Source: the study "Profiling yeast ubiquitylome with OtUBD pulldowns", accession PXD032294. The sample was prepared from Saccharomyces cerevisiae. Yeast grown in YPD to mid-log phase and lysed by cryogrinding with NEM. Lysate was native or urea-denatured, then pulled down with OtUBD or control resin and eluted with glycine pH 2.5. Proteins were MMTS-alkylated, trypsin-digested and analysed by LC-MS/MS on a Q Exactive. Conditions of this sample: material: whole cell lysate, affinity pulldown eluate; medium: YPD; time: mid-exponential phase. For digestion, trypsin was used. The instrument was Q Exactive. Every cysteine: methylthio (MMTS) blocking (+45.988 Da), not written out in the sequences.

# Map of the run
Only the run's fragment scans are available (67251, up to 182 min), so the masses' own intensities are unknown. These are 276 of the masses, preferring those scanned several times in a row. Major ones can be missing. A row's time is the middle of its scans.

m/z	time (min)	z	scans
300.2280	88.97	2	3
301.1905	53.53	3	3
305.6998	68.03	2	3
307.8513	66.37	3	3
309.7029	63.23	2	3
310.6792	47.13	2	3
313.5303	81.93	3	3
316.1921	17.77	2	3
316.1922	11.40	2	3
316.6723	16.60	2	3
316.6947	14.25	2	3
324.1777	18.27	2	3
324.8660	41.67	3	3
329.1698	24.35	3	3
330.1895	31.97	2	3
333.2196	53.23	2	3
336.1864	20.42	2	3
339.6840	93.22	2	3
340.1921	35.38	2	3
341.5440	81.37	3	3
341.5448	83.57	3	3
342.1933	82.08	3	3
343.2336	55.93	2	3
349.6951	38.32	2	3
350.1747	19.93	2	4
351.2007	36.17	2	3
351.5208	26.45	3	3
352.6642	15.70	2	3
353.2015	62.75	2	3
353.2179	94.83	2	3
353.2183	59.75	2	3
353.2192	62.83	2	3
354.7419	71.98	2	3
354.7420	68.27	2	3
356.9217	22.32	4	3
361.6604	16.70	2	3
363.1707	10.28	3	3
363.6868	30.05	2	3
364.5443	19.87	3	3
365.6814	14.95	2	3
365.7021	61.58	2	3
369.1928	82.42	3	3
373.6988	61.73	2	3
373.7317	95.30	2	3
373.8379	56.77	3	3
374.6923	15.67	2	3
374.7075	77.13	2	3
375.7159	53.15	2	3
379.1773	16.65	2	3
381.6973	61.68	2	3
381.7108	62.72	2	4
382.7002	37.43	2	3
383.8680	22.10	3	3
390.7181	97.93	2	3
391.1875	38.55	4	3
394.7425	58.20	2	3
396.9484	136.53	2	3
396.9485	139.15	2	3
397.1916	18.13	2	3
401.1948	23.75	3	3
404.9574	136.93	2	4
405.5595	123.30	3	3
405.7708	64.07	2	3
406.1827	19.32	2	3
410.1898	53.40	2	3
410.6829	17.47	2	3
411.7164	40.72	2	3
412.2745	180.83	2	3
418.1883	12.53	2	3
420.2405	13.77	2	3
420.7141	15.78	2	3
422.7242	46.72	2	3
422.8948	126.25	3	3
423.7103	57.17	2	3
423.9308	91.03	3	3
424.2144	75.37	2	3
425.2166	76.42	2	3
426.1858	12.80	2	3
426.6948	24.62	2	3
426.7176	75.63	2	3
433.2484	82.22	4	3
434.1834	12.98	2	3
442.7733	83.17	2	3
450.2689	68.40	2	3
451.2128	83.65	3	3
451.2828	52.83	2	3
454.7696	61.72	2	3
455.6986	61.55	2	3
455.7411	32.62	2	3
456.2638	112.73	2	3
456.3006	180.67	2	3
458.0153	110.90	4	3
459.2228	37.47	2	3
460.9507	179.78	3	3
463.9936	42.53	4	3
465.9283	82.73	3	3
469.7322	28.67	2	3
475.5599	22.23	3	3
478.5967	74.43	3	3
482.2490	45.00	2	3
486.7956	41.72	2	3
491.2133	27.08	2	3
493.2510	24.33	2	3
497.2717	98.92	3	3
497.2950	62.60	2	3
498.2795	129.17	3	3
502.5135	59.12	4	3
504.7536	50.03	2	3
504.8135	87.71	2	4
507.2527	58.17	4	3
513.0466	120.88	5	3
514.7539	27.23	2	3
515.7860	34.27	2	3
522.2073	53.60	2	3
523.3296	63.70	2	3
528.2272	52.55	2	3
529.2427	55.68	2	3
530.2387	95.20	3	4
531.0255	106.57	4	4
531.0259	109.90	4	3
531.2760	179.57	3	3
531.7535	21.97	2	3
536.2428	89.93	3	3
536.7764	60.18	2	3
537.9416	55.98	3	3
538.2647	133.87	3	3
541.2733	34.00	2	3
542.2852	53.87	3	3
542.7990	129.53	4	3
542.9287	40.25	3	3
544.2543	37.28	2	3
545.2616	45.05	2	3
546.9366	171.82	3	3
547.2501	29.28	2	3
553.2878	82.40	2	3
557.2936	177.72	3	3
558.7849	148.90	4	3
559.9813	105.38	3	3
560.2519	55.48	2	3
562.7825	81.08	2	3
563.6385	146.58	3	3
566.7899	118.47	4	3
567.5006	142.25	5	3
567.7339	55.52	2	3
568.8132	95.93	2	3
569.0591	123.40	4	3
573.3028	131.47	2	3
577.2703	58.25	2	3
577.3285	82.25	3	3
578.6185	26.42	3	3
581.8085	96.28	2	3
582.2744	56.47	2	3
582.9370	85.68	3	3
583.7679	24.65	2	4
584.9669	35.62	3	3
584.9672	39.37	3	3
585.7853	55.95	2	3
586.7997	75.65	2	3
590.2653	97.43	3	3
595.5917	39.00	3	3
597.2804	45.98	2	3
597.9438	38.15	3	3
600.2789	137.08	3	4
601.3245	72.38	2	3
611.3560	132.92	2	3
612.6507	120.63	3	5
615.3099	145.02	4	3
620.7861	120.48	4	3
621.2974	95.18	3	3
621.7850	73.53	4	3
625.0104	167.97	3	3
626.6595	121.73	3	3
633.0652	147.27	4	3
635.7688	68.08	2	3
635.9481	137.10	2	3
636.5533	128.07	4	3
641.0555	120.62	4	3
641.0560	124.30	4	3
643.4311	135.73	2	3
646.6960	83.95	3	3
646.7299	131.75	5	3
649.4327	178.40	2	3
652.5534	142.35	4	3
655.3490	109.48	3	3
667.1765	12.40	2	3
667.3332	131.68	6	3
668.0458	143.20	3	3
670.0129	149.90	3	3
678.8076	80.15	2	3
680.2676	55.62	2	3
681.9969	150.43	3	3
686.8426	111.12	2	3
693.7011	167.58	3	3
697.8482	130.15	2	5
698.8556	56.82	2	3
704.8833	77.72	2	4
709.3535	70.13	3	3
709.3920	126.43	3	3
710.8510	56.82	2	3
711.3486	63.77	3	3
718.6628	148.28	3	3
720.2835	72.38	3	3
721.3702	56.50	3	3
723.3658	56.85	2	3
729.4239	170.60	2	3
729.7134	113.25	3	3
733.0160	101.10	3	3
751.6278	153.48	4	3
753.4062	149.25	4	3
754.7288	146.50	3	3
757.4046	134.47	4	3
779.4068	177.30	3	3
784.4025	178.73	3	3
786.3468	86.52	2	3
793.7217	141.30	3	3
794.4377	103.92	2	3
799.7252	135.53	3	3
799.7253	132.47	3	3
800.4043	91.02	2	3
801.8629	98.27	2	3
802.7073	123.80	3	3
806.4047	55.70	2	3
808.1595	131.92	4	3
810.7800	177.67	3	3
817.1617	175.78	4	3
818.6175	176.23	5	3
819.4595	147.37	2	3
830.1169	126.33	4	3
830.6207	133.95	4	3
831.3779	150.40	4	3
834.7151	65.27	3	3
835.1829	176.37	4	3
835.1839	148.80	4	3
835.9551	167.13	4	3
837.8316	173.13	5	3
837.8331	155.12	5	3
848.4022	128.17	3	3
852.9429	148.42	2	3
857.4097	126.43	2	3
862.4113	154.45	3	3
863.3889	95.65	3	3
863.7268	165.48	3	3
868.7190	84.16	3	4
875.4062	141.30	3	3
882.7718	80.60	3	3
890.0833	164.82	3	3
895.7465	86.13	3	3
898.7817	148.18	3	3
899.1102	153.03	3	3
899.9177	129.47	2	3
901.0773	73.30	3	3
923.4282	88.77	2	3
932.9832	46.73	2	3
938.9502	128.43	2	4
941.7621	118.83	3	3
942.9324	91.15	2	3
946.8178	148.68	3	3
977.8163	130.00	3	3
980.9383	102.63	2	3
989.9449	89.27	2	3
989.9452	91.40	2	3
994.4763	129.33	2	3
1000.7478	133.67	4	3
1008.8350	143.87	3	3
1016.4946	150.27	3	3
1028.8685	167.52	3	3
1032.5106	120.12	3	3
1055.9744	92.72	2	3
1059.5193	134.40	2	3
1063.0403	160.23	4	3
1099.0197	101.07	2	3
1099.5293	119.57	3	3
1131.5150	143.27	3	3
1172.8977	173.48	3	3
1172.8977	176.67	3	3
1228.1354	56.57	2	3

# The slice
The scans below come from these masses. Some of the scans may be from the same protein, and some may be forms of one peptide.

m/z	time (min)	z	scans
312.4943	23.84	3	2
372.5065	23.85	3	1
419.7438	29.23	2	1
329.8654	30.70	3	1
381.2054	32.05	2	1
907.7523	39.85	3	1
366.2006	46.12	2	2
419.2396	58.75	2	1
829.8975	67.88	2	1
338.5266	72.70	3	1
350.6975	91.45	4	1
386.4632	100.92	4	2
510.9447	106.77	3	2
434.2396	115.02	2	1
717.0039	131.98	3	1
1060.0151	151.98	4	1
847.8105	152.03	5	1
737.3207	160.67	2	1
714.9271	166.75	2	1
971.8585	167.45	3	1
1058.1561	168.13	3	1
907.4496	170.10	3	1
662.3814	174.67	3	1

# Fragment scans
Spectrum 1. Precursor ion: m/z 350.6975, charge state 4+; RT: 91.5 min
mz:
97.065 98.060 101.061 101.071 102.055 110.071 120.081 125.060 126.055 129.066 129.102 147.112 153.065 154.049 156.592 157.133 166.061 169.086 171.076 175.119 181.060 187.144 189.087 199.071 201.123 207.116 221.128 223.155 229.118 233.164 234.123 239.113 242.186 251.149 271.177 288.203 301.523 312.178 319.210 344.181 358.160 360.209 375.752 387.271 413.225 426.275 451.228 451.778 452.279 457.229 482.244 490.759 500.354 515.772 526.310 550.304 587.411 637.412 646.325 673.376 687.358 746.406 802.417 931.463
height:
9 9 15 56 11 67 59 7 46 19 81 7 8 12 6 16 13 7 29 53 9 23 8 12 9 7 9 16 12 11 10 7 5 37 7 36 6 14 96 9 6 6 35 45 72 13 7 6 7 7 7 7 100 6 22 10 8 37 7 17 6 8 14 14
Marked peaks: a2 101.071 | immonium E 102.055 | immonium H 110.071 | immonium F 120.081 | b2 129.066 | y2²⁺ 156.592 | y1 175.119 | y3²⁺ 207.116 | y2 312.178 | y8³⁺ 344.181 | int(VEE) 358.160 | y3 413.225 | y7-H2O²⁺ 457.229 | y8²⁺ 515.772 | y4 526.310 | y5 673.376 | y6 802.417 | y7 931.463
Call: GALKVEEFITHR (confident)
Source protein: S-(hydroxymethyl)glutathione dehydrogenase (SFA1, P32771)

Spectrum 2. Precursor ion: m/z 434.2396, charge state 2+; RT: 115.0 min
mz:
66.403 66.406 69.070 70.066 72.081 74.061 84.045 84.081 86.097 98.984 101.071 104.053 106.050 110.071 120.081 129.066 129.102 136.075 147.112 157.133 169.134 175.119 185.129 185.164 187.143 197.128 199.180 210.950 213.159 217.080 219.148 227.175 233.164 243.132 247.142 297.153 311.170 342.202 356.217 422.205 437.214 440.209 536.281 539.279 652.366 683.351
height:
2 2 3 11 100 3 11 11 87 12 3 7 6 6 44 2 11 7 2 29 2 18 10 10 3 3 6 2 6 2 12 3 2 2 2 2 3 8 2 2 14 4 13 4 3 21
Marked peaks: immonium V 72.081 | immonium L/I 86.097 | immonium F 120.081 | a2 157.133 | y1 175.119 | b2 185.129 | int(FV-CO) 219.148 | int(FV) 247.142 | y3 437.214 | y4 536.281 | y5 683.351
Call: ALFVFDR (fairly confident)
Source protein: Ribosome quality control complex subunit 1 (RQC1, Q05468)

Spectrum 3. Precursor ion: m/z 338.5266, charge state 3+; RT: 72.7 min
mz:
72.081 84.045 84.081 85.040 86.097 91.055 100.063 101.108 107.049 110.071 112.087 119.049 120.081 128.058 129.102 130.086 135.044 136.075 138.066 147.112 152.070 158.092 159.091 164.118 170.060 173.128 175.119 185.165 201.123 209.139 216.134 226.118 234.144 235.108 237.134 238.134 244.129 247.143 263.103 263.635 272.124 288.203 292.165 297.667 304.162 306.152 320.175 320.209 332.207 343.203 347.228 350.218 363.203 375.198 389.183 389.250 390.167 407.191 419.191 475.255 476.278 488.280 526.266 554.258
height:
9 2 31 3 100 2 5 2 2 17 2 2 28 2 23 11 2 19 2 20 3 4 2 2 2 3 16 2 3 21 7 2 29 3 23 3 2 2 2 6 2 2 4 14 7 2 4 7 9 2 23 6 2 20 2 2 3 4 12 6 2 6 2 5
Marked peaks: immonium K-NH3 84.081 | immonium L/I 86.097 | immonium K 101.108 | immonium F 120.081 | y1-H2O 129.102 | y1-NH3 130.086 | immonium Y 136.075 | y1 147.112 | int(LS-CO) 173.128 | int(LS) 201.123 | y2-H2O 216.134 | y2 234.144 | int(DF-CO) 235.108 | int(KD) 244.129 | int(DF) 263.103 | b2 292.165 | y3 347.228 | b3-H2O 389.183 | b3-NH3 390.167 | b3 407.191 | a4 526.266 | b4 554.258
Call: YKDFILSK (confident)
Source protein: Peptide-N(4)-(N-acetyl-beta-glucosaminyl)asparagine amidase (PNG1, Q02890)

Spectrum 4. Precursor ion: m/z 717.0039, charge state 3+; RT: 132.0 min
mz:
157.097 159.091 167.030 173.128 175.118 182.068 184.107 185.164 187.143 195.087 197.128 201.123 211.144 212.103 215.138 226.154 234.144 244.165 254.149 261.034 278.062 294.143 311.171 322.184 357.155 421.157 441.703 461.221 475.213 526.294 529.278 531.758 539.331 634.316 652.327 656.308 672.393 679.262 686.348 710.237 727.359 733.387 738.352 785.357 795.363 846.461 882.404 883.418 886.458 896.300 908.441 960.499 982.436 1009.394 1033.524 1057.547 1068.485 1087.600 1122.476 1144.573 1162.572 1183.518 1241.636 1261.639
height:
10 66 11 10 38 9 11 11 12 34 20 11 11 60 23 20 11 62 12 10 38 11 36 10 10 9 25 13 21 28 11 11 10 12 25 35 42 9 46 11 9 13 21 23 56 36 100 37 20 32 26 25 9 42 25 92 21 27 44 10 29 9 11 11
Marked peaks: y2 234.144 | b4 421.157 | y10²⁺ 529.278 | y6 672.393 | b6-H2O 679.262 | y8 846.461 | y9 960.499 | y10 1057.547 | y11 1144.573 | y12 1241.636
Call: GCLTFEPNPSPNSSPDLLSK (fairly confident)
Source protein: Sphingoid long chain base kinase 4 (LCB4, Q12246)

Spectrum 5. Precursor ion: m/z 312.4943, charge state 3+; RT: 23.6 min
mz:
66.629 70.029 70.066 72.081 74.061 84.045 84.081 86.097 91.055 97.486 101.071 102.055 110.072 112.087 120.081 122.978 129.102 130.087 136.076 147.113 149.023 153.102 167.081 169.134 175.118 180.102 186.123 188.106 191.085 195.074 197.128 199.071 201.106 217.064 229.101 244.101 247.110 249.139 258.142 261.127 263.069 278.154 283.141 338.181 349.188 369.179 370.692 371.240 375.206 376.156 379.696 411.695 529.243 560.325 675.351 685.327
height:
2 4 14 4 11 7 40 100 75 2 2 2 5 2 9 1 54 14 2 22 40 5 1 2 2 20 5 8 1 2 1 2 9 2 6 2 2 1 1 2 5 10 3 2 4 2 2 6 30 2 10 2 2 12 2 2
Marked peaks: immonium P 70.066 | y1²⁺ 74.061 | immonium K-NH3 84.081 | immonium L/I 86.097 | y1-H2O 129.102 | y1-NH3 130.087 | y1 147.113 | y3²⁺ 188.106 | b2-CH4SO 197.128 | b2 261.127 | y2 278.154 | y6²⁺ 338.181 | b4-CH4SO 369.179 | y3 375.206 | b3 376.156 | y7-CH4SO²⁺ 379.696 | y7²⁺ 411.695 | y5 560.325 | y6 675.351
Call: LM[Oxidation]N[Deamidated]GKPMK (confident)
Source protein: Plasma membrane ATPase 1 (PMA1, P05030)

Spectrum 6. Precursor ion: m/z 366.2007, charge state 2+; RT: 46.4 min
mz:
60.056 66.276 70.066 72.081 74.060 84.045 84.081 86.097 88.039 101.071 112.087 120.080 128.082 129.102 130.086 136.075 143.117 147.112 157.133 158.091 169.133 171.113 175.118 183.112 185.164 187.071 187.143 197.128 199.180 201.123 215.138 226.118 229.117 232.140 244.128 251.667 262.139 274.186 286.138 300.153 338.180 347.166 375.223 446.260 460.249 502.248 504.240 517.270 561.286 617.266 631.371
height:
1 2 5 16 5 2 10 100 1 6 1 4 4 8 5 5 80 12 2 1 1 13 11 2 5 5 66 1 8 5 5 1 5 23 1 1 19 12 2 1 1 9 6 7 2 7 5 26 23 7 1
Marked peaks: immonium K-NH3 84.081 | immonium L/I 86.097 | immonium D 88.039 | y1-H2O 129.102 | y1-NH3 130.086 | a2 143.117 | y1 147.112 | b2 171.113 | int(DA) 187.071 | int(LD-CO) 201.123 | int(LD) 229.117 | y2-H2O 244.128 | y2 262.139 | b3 286.138 | int(LDA) 300.153 | y3 375.223 | y4 446.260 | y5 561.286
Call: GLDAIDK (confident)
Source protein: Plasma membrane ATPase 1 (PMA1, P05030) (or a close relative)

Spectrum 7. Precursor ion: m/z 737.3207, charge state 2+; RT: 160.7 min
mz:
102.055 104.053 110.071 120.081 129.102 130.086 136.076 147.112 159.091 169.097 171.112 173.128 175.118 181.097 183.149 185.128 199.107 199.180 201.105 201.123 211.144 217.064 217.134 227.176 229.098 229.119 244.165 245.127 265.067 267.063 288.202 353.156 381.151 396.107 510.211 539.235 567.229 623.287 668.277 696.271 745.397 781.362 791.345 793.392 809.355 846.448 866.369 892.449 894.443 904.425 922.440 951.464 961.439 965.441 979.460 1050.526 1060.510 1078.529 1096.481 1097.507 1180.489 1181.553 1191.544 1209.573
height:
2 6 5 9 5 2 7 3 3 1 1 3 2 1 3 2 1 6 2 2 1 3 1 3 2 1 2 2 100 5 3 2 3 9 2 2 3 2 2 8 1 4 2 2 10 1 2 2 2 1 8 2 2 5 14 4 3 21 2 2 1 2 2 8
Marked peaks: immonium E 102.055 | immonium M 104.053 | immonium H 110.071 | immonium W 159.091 | int(LG) 171.112 | int(IL-CO) 199.180 | int(MP-CO) 201.105 | int(IL) 227.176 | int(MP) 229.098 | y2 265.067 | a4 353.156 | b4 381.151 | y3 396.107 | int(EGHW) 510.211 | a5 539.235 | b5 567.229 | a6 668.277 | b6 696.271 | a7 781.362 | b7-H2O 791.345 | b7 809.355 | a8 894.443 | b8-H2O 904.425 | b8 922.440 | a9 951.464 | b9 979.460 | b10-H2O 1060.510 | b10 1078.529 | b11 1209.573
Call: GEGHWEILGVMPC (confident)
Source protein: Plasma membrane ATPase 1 (PMA1, P05030) (or a close relative)

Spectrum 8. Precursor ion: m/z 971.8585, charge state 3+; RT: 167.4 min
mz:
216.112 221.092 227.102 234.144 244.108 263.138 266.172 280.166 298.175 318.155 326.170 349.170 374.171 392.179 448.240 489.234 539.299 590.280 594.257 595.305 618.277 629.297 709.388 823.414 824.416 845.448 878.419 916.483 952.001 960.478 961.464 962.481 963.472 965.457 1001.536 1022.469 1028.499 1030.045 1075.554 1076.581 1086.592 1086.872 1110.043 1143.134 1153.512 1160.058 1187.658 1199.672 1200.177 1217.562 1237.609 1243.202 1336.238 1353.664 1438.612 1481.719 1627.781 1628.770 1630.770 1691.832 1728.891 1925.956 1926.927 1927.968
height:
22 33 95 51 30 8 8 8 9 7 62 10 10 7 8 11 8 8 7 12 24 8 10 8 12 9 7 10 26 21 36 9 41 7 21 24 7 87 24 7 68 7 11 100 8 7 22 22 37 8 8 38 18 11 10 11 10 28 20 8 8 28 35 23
Marked peaks: a2 216.112 | b2 244.108 | b6 629.297 | y15²⁺ 845.448 | y17²⁺ 916.483 | y18²⁺ 952.001 | y19²⁺ 1001.536 | y20²⁺ 1030.045 | y21²⁺ 1086.592 | y22²⁺ 1143.134 | y23²⁺ 1199.672 | y23²⁺ M+1 1200.177
Call: GWGQSIIIGVAAAGEEISTRPFQLVTGR (fairly confident)
Source protein: S-(hydroxymethyl)glutathione dehydrogenase (SFA1, P32771)

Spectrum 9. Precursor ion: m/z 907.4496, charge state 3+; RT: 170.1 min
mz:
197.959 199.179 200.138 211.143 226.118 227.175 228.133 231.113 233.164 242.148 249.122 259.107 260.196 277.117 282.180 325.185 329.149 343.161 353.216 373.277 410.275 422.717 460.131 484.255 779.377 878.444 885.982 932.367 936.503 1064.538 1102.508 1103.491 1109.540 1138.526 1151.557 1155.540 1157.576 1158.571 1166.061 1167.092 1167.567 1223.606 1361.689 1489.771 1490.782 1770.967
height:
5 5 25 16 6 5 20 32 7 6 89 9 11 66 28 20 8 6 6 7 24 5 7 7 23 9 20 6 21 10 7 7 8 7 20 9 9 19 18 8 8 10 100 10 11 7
Marked peaks: int(IL-CO) 199.179 | int(AK) 200.138 | int(PI) 211.143 | int(IL) 227.175 | int(IN) 228.133 | a2 249.122 | b2-H2O 259.107 | y2 260.196 | b2 277.117 | int(PIA) 282.180 | int(IND) 343.161 | y3 373.277 | int(PIAK) 410.275 | int(NDDD) 460.131 | int(PLSW) 484.255 | y6 779.377 | y7 878.444 | y15²⁺ 885.982 | b8-H2O 932.367 | y16²⁺ 936.503 | y8 1064.538 | y9 1151.557 | y20²⁺ 1166.061 | y11 1361.689 | y12 1489.771 | y12 M+1 1490.782 | y15 1770.967
Call: EFINDDDTPIAKPLSWVCQEILK (confident)
Source protein: Nicotinamide riboside kinase (NRK1, P53915)

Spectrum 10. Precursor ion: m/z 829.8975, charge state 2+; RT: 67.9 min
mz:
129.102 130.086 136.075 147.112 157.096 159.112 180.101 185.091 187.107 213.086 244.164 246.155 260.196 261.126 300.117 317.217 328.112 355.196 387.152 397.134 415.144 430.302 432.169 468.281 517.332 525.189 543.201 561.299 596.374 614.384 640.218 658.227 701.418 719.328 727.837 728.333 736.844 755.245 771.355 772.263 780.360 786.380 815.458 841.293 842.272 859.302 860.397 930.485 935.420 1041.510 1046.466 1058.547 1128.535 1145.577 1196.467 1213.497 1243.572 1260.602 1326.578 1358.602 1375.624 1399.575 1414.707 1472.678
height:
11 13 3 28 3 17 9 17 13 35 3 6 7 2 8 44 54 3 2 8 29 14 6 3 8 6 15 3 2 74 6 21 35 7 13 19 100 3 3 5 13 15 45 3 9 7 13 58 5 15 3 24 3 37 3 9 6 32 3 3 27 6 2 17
Marked peaks: y1-H2O 129.102 | y1-NH3 130.086 | y1 147.112 | int(SP-CO) 157.096 | a2 159.112 | int(SP) 185.091 | b2 187.107 | int(PD) 213.086 | y2 260.196 | int(SPD) 300.117 | y3 317.217 | int(PDD) 328.112 | int(PSLG) 355.196 | int(SPDD) 415.144 | y4 430.302 | int(PSLGI) 468.281 | y5 517.332 | int(PDDSQ) 543.201 | y6-H2O 596.374 | y6 614.384 | int(PDDSQD) 658.227 | y7 701.418 | y14-H2O²⁺ 727.837 | y14-NH3²⁺ 728.333 | y14²⁺ 736.844 | y15-H2O²⁺ 771.355 | y15²⁺ 780.360 | y8 815.458 | y9 930.485 | y10-NH3 1041.510 | y10 1058.547 | y11 1145.577 | y12-NH3 1243.572 | y12 1260.602 | y13-NH3 1358.602 | y13 1375.624 | y14 1472.678
Call: VSPDDSQDNSPSLGIK (confident)
Source protein: Sphingoid long chain base kinase 4 (LCB4, Q12246)

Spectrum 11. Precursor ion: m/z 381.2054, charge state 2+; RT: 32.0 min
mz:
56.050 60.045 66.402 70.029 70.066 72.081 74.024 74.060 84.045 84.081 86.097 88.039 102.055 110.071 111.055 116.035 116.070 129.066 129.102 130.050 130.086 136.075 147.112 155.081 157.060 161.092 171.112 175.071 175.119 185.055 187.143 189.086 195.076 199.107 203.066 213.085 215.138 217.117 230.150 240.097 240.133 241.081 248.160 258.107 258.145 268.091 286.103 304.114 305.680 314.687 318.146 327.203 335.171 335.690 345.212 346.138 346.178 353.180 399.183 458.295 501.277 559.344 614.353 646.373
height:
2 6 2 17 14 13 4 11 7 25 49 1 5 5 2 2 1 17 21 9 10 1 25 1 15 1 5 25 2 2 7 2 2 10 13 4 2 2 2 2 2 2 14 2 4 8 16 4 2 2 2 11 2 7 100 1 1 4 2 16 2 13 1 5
Marked peaks: a1 60.045 | immonium P 70.066 | immonium T 74.060 | immonium K-NH3 84.081 | immonium L/I 86.097 | immonium D 88.039 | y1-H2O 129.102 | y1-NH3 130.086 | y1 147.112 | a2 175.071 | b2-H2O 185.055 | b2 203.066 | b3-H2O 286.103 | b3 304.114 | y4 458.295 | y5 559.344
Call: SDTTPIK (tentative); alternatively STDLPTK (doubtful); alternatively STDLTPK (doubtful)

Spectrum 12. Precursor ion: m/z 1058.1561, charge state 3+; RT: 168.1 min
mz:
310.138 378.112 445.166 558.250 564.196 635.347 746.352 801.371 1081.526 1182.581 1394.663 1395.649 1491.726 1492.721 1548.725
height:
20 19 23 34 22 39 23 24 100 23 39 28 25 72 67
Marked peaks: int(PPD) 310.138 | int(DCL) 378.112 | b4 445.166 | b5 558.250 | int(IWDC) 564.196 | y6 635.347 | y14²⁺ 746.352 | b7-NH3 801.371 | y10 1081.526 | y11 1182.581 | y13 1394.663 | y14 1491.726 | y14 M+1 1492.721 | y15 1548.725
Call: SENNIFIWDCLIQGPPDTPYADGVFNAK with an M+2 precursor (leaning); alternatively SENNIFIWDCLIQ[Deamidated]GPPDTPYADGVFNAK with an M+1 precursor (doubtful)
Either deamidation, or the instrument picked a heavier isotope.
Source protein: Ubiquitin-conjugating enzyme E2 7 (UBC7, Q02159)

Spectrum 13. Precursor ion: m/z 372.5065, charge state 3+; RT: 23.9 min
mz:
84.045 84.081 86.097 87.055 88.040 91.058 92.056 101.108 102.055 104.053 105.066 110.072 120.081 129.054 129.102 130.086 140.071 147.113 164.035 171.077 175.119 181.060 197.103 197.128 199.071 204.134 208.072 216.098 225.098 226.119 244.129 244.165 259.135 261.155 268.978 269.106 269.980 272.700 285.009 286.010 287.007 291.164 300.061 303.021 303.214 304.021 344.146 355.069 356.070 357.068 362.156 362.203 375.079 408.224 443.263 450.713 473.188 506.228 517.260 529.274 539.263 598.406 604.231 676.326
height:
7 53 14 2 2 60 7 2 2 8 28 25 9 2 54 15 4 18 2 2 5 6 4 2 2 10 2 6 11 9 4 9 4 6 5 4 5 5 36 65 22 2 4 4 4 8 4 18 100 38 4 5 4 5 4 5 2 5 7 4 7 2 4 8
Marked peaks: immonium Q-NH3 84.045 | immonium K-NH3 84.081 | immonium N 87.055 | immonium K 101.108 | immonium M 104.053 | immonium H 110.072 | immonium F 120.081 | y1-H2O 129.102 | y1-NH3 130.086 | y1 147.113 | b2-NH3 199.071 | b2 216.098 | y2-NH3 244.129 | y2 261.155 | y3 408.224 | y7²⁺ 450.713 | y8-NH3²⁺ 506.228 | y4 539.263 | y5 676.326
Call: SQSHHMFNK (confident)
Source protein: Sphingoid long chain base kinase 4 (LCB4, Q12246)

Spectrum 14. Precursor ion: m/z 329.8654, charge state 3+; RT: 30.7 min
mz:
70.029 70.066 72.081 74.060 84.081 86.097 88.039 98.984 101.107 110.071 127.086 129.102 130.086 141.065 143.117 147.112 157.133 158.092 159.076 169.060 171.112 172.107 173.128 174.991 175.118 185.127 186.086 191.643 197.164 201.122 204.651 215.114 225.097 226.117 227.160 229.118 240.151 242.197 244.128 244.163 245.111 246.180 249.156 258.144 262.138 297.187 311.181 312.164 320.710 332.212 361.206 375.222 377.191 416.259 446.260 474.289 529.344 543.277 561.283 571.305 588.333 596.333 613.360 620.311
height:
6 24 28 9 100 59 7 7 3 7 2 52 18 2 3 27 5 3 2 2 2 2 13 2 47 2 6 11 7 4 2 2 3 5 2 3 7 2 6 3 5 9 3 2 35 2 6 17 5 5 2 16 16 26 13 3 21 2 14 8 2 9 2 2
Against scan 6, this peptide measures about 256.19 Da heavier. Recurring here: scan 6's y1, y2, y3, y4 and y5.
Marked peaks: y1²⁺ 74.060 | immonium K-NH3 84.081 | immonium L/I 86.097 | immonium D 88.039 | a1 101.107 | b2²⁺ 129.102 | y1-NH3 130.086 | y1 147.112 | y2-H2O 244.128 | y2-NH3 245.111 | y2 262.138 | b3-NH3 297.187 | y3 375.222 | y4 446.260 | y5-H2O 543.277 | y5 561.283 | b6-NH3 596.333 | b6 613.360
Call: KKGLDAIDK (confident)
Source protein: Plasma membrane ATPase 1 (PMA1, P05030) (or a close relative)

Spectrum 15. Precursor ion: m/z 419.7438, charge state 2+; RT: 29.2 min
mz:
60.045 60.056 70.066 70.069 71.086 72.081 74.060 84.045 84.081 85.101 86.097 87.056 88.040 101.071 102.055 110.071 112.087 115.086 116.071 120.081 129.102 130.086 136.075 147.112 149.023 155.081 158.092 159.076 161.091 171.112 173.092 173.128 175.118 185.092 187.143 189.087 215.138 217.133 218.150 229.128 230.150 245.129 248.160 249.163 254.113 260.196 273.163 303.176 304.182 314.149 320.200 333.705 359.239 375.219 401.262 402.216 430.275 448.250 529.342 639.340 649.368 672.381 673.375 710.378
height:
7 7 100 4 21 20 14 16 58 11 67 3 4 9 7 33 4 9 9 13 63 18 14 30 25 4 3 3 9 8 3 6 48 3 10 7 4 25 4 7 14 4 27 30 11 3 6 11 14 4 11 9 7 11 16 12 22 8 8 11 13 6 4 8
Marked peaks: -
Call: no peptide assigned

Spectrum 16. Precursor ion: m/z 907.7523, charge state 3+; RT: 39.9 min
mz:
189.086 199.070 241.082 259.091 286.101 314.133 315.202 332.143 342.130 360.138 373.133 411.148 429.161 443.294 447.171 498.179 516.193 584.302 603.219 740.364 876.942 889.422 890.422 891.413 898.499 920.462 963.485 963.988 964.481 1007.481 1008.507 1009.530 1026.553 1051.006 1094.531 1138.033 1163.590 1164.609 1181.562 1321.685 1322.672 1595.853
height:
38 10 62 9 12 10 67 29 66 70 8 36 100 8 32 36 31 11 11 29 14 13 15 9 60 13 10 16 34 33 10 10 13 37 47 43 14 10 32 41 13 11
Marked peaks: int(TS) 189.086 | b2-H2O 241.082 | b2 259.091 | y3 315.202 | a3 332.143 | b3-H2O 342.130 | b3 360.138 | b4-H2O 429.161 | y4 443.294 | b4 447.171 | b5-H2O 516.193 | int(PTQEK) 584.302 | b6-H2O 603.219 | y17²⁺ 876.942 | y8 898.499 | y18²⁺ 920.462 | y19²⁺ 963.988 | y20²⁺ 1007.481 | y9-NH3 1009.530 | y9 1026.553 | y21²⁺ 1051.006 | y22²⁺ 1094.531 | y23²⁺ 1138.033 | y24²⁺ 1181.562 | y12 1321.685
Call: [Acetyl]-TDTSSSSSSSSASSVSAHQPTQEKPAK (confident)
Source protein: Plasma membrane ATPase 1 (PMA1, P05030)

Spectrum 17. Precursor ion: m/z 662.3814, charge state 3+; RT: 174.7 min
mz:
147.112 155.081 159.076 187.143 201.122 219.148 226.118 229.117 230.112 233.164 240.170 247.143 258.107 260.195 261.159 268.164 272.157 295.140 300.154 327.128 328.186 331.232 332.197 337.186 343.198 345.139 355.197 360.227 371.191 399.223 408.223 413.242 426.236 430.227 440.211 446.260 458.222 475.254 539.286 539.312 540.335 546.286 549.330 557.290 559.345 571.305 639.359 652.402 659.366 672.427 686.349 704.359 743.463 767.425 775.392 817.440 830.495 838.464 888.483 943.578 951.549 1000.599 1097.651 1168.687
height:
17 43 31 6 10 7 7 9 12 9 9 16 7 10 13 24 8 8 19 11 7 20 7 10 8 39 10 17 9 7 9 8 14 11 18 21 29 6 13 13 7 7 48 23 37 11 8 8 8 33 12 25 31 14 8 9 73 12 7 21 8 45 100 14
Marked peaks: y1 147.112 | int(PG) 155.081 | b2 159.076 | int(LS) 201.122 | int(VF-CO) 219.148 | int(APG) 226.118 | int(DI) 229.117 | b3 230.112 | int(FL-CO) 233.164 | int(VF) 247.143 | int(AAD) 258.107 | y2 260.195 | int(FL) 261.159 | int(PGL) 268.164 | int(LSA) 272.157 | int(ADI) 300.154 | b4-H2O 327.128 | int(DIV) 328.186 | y3 331.232 | int(FLA) 332.197 | b4 345.139 | int(PGLS) 355.197 | int(IVF) 360.227 | int(AADI) 371.191 | int(ADIV) 399.223 | int(PGLSA) 426.236 | a5 430.227 | b5-H2O 440.211 | y4 446.260 | b5 458.222 | int(DIVF) 475.254 | y11²⁺ 549.330 | b6 557.290 | y5 559.345 | y6 672.427 | b7-H2O 686.349 | b7 704.359 | y7 743.463 | b8 817.440 | y8 830.495 | b9 888.483 | y9 943.578 | y10 1000.599 | y11 1097.651 | y12 1168.687
Call: SAADIVFLAPGLSAIIDALK (confident)
Source protein: Plasma membrane ATPase 1 (PMA1, P05030) (or a close relative)

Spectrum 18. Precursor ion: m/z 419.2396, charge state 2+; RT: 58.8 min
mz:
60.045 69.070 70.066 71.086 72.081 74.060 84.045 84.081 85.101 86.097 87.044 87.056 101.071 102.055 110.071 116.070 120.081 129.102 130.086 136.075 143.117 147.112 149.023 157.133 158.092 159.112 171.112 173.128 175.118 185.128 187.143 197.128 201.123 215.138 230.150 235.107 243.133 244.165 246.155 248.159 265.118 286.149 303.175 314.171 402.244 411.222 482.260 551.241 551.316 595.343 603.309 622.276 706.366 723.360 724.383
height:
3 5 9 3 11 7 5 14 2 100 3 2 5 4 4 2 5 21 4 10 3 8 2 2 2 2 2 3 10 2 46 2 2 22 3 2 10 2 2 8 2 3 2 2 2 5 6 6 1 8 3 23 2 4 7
Marked peaks: immonium T 74.060 | immonium E-H2O 84.045 | immonium K-NH3 84.081 | immonium L/I 86.097 | immonium E 102.055 | y1-H2O 129.102 | y1-NH3 130.086 | immonium Y 136.075 | y1 147.112 | int(IA-CO) 157.133 | int(IA) 185.128 | a2 215.138 | y2-H2O 230.150 | int(AY) 235.107 | b2 243.133 | y2 248.159 | int(YT) 265.118 | int(EIA) 314.171 | y3 411.222 | y4 482.260 | y5 595.343 | y6 724.383
Call: IEIAYTK (confident)
Source protein: Sphingoid long chain base kinase 4 (LCB4, Q12246)

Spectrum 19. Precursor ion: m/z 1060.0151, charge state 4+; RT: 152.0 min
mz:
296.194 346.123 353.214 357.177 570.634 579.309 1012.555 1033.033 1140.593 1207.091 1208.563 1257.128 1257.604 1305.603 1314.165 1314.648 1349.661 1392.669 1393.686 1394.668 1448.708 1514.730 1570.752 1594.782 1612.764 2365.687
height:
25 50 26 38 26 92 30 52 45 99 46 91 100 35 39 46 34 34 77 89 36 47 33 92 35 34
Marked peaks: b3-H2O 296.194 | int(TED) 346.123 | int(QID) 357.177 | y9 1012.555 | y10 1140.593 | b10 1208.563 | y23²⁺ 1257.128 | b11-H2O 1305.603 | y26²⁺ 1392.669 | y29²⁺ 1570.752 | y14-H2O 1594.782 | y14 1612.764
Call: IVTEDCFLQIDQSAITGESLAVDKHYGDQTFSSSTVKR with an M+2 precursor (tentative)
Source protein: Plasma membrane ATPase 1 (PMA1, P05030), if the peptide is right

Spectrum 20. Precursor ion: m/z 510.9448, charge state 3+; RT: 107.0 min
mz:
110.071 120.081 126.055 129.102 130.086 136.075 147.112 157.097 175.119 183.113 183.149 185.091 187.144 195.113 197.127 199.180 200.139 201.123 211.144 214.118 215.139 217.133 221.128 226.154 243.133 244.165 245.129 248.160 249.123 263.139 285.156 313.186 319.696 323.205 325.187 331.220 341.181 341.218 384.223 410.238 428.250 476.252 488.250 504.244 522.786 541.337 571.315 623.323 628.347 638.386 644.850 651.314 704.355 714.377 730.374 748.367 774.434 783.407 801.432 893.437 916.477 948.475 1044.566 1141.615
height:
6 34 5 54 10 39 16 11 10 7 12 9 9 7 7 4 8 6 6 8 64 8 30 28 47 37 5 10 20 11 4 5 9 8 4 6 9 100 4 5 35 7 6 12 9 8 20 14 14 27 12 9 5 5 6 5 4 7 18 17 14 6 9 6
Marked peaks: immonium F 120.081 | y1-H2O 129.102 | y1-NH3 130.086 | immonium Y 136.075 | y1 147.112 | int(SP-CO) 157.097 | int(LS-H2O) 183.113 | int(PL-CO) 183.149 | int(SP) 185.091 | int(PP) 195.113 | int(LS) 201.123 | int(PL) 211.144 | a2 215.139 | int(FP-CO) 217.133 | y2-H2O 226.154 | b2 243.133 | y2 244.165 | int(FP) 245.129 | y6²⁺ 319.696 | y3-H2O 323.205 | int(PKD) 341.181 | y3 341.218 | y4-H2O 410.238 | y4 428.250 | int(FPKD) 488.250 | int(PKDY) 504.244 | y9²⁺ 522.786 | y5 541.337 | y10²⁺ 571.315 | y6 638.386 | y11²⁺ 644.850 | int(PKDYPL) 714.377 | b6 730.374 | b7 893.437 | y8 916.477 | y9 1044.566 | y10 1141.615
Call: LEFPKDYPLSPPK (confident)
Source protein: Ubiquitin-conjugating enzyme E2 7 (UBC7, Q02159)

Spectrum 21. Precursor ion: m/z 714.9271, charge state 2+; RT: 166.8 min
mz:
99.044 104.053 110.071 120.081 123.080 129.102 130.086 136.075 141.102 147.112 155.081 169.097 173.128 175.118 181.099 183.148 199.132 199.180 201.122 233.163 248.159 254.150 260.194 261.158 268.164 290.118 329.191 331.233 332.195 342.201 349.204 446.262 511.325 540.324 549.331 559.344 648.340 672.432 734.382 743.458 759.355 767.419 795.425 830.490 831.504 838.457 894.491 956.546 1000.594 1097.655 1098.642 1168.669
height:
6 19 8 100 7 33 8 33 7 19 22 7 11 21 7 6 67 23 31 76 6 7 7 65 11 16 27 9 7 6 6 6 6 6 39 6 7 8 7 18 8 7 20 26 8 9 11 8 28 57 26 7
Relative to scan 17, this peptide measures about 556.28 Da lighter. The peaks in common include that scan's y5, y6, y7, y8, y10, y11, y11²⁺ and y12. Shifted by that mass: that scan's b8 to 261.158 (b2 here), b9 to 332.195 (b3 here).
Marked peaks: immonium F 120.081 | y1-H2O 129.102 | y1-NH3 130.086 | int(AP-CO) 141.102 | y1 147.112 | int(PG) 155.081 | int(AP) 169.097 | int(LS-CO) 173.128 | int(LS) 201.122 | a2 233.163 | y2 260.194 | b2 261.158 | int(PGL) 268.164 | y3 331.233 | b3 332.195 | int(IID) 342.201 | y4 446.262 | y11-H2O²⁺ 540.324 | y11²⁺ 549.331 | y5 559.344 | y6 672.432 | y7 743.458 | y8 830.490 | y10 1000.594 | y11 1097.655 | y12 1168.669
Call: FLAPGLSAIIDALK (confident)
Source protein: Plasma membrane ATPase 1 (PMA1, P05030) (or a close relative)

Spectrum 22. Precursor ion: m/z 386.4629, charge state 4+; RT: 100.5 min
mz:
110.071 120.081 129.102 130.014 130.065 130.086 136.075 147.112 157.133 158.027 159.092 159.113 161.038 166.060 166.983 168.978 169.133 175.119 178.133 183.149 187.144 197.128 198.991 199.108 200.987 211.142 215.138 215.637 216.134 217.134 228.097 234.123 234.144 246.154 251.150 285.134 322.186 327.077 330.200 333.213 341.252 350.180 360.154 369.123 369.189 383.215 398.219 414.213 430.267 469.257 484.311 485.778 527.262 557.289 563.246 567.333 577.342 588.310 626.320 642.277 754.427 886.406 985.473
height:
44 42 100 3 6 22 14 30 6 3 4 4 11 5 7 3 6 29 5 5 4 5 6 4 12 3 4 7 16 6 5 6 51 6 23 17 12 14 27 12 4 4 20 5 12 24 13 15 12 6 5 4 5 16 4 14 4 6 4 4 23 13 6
Marked peaks: immonium H 110.071 | immonium F 120.081 | y1-H2O 129.102 | y1-NH3 130.086 | y1 147.112 | b2-NH3 211.142 | y4²⁺ 215.637 | y2-H2O 216.134 | y2 234.144 | y3 333.213 | b3 341.252 | int(PFD) 360.154 | y4 430.267 | int(LEFH) 527.262 | b9²⁺ 557.289 | b6 754.427
Call: KVLEFHPFDPVSK (confident)
Source protein: Plasma membrane ATPase 1 (PMA1, P05030) (or a close relative)

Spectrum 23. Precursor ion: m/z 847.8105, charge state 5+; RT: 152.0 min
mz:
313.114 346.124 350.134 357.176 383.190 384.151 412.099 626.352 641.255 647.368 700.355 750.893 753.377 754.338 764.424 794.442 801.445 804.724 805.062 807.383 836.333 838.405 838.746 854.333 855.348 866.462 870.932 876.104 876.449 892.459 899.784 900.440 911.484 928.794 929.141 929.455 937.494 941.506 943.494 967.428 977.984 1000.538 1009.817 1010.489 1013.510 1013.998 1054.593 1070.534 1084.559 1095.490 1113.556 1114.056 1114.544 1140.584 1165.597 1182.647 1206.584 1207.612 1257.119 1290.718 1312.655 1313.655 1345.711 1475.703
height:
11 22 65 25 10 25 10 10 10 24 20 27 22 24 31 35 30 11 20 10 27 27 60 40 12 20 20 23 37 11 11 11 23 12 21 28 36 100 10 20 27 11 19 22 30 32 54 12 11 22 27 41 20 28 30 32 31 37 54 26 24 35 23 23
Marked peaks: int(TED) 346.124 | int(QID) 357.176 | int(DCF) 412.099 | y7 764.424 | y22³⁺ 804.724 | y22³⁺ M+1 805.062 | b7-H2O 836.333 | y23³⁺ 838.405 | y23³⁺ M+1 838.746 | b7 854.333 | y15²⁺ 870.932 | y24³⁺ 876.104 | y25³⁺ 899.784 | y8 911.484 | y26³⁺ 928.794 | b8 967.428 | y17²⁺ 977.984 | y28³⁺ 1009.817 | y18²⁺ 1013.510 | b9 1095.490 | y20²⁺ 1113.556 | y20²⁺ M+1 1114.056 | y10 1140.584 | y22²⁺ 1206.584 | y23²⁺ 1257.119 | y12 1312.655 | y24²⁺ 1313.655 | y13 1475.703
Call: IVTEDCFLQIDQSAITGESLAVDKHYGDQTFSSSTVKR (fairly confident)
Source protein: Plasma membrane ATPase 1 (PMA1, P05030)

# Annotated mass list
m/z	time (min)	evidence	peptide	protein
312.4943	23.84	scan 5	LM[Oxidation]N[Deamidated]GKPMK	PMA1
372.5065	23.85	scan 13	SQSHHMFNK	LCB4
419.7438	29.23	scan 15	unknown	-
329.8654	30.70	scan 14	KKGLDAIDK	PMA1 (or a close relative)
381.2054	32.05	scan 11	SDTTPIK (only a guess)	-
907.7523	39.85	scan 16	[Acetyl]-TDTSSSSSSSSASSVSAHQPTQEKPAK	PMA1
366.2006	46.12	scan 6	GLDAIDK	PMA1 (or a close relative)
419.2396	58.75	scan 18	IEIAYTK	LCB4
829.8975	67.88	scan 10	VSPDDSQDNSPSLGIK	LCB4
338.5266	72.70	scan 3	YKDFILSK	PNG1
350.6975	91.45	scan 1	GALKVEEFITHR	SFA1
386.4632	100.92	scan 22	KVLEFHPFDPVSK	PMA1 (or a close relative)
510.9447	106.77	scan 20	LEFPKDYPLSPPK	UBC7
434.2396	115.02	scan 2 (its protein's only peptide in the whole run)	ALFVFDR	RQC1 (rests on one peptide)
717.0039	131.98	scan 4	GCLTFEPNPSPNSSPDLLSK	LCB4
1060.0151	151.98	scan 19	IVTEDCFLQIDQSAITGESLAVDKHYGDQTFSSSTVKR with an M+2 precursor (uncertain)	PMA1, if the peptide is right
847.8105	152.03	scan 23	IVTEDCFLQIDQSAITGESLAVDKHYGDQTFSSSTVKR	PMA1
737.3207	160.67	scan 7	GEGHWEILGVMPC	PMA1 (or a close relative)
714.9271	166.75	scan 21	FLAPGLSAIIDALK	PMA1 (or a close relative)
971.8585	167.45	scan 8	GWGQSIIIGVAAAGEEISTRPFQLVTGR	SFA1
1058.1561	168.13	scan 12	SENNIFIWDCLIQGPPDTPYADGVFNAK with an M+2 precursor (uncertain)	UBC7
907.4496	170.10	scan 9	EFINDDDTPIAKPLSWVCQEILK	NRK1
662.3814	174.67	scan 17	SAADIVFLAPGLSAIIDALK	PMA1 (or a close relative)

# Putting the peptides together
- Scans 1 and 8: 2 peptides of S-(hydroxymethyl)glutathione dehydrogenase (SFA1, P32771). These scans cover residues 293-320 and 346-357 of its 386 residues.
- Scans 4, 10, 13 and 18: 4 peptides of Sphingoid long chain base kinase 4 (LCB4, Q12246). These scans cover residues 20-28, 149-164, 261-267 and 442-461 of its 624 residues.
- Scans 5, 6, 7, 14, 16, 17, 21, 22 and 23: 9 peptides of Plasma membrane ATPase 1 (PMA1, P05030). These scans cover residues 2-28, 216-253, 416-424, 444-456, 520-532, 660-679 and 885-892 of its 918 residues. 6 of the peptides could also come from a close relative. Scan 19 may belong here too.
- Scans 12 and 20: 2 peptides of Ubiquitin-conjugating enzyme E2 7 (UBC7, Q02159). These scans cover residues 30-70 of its 165 residues.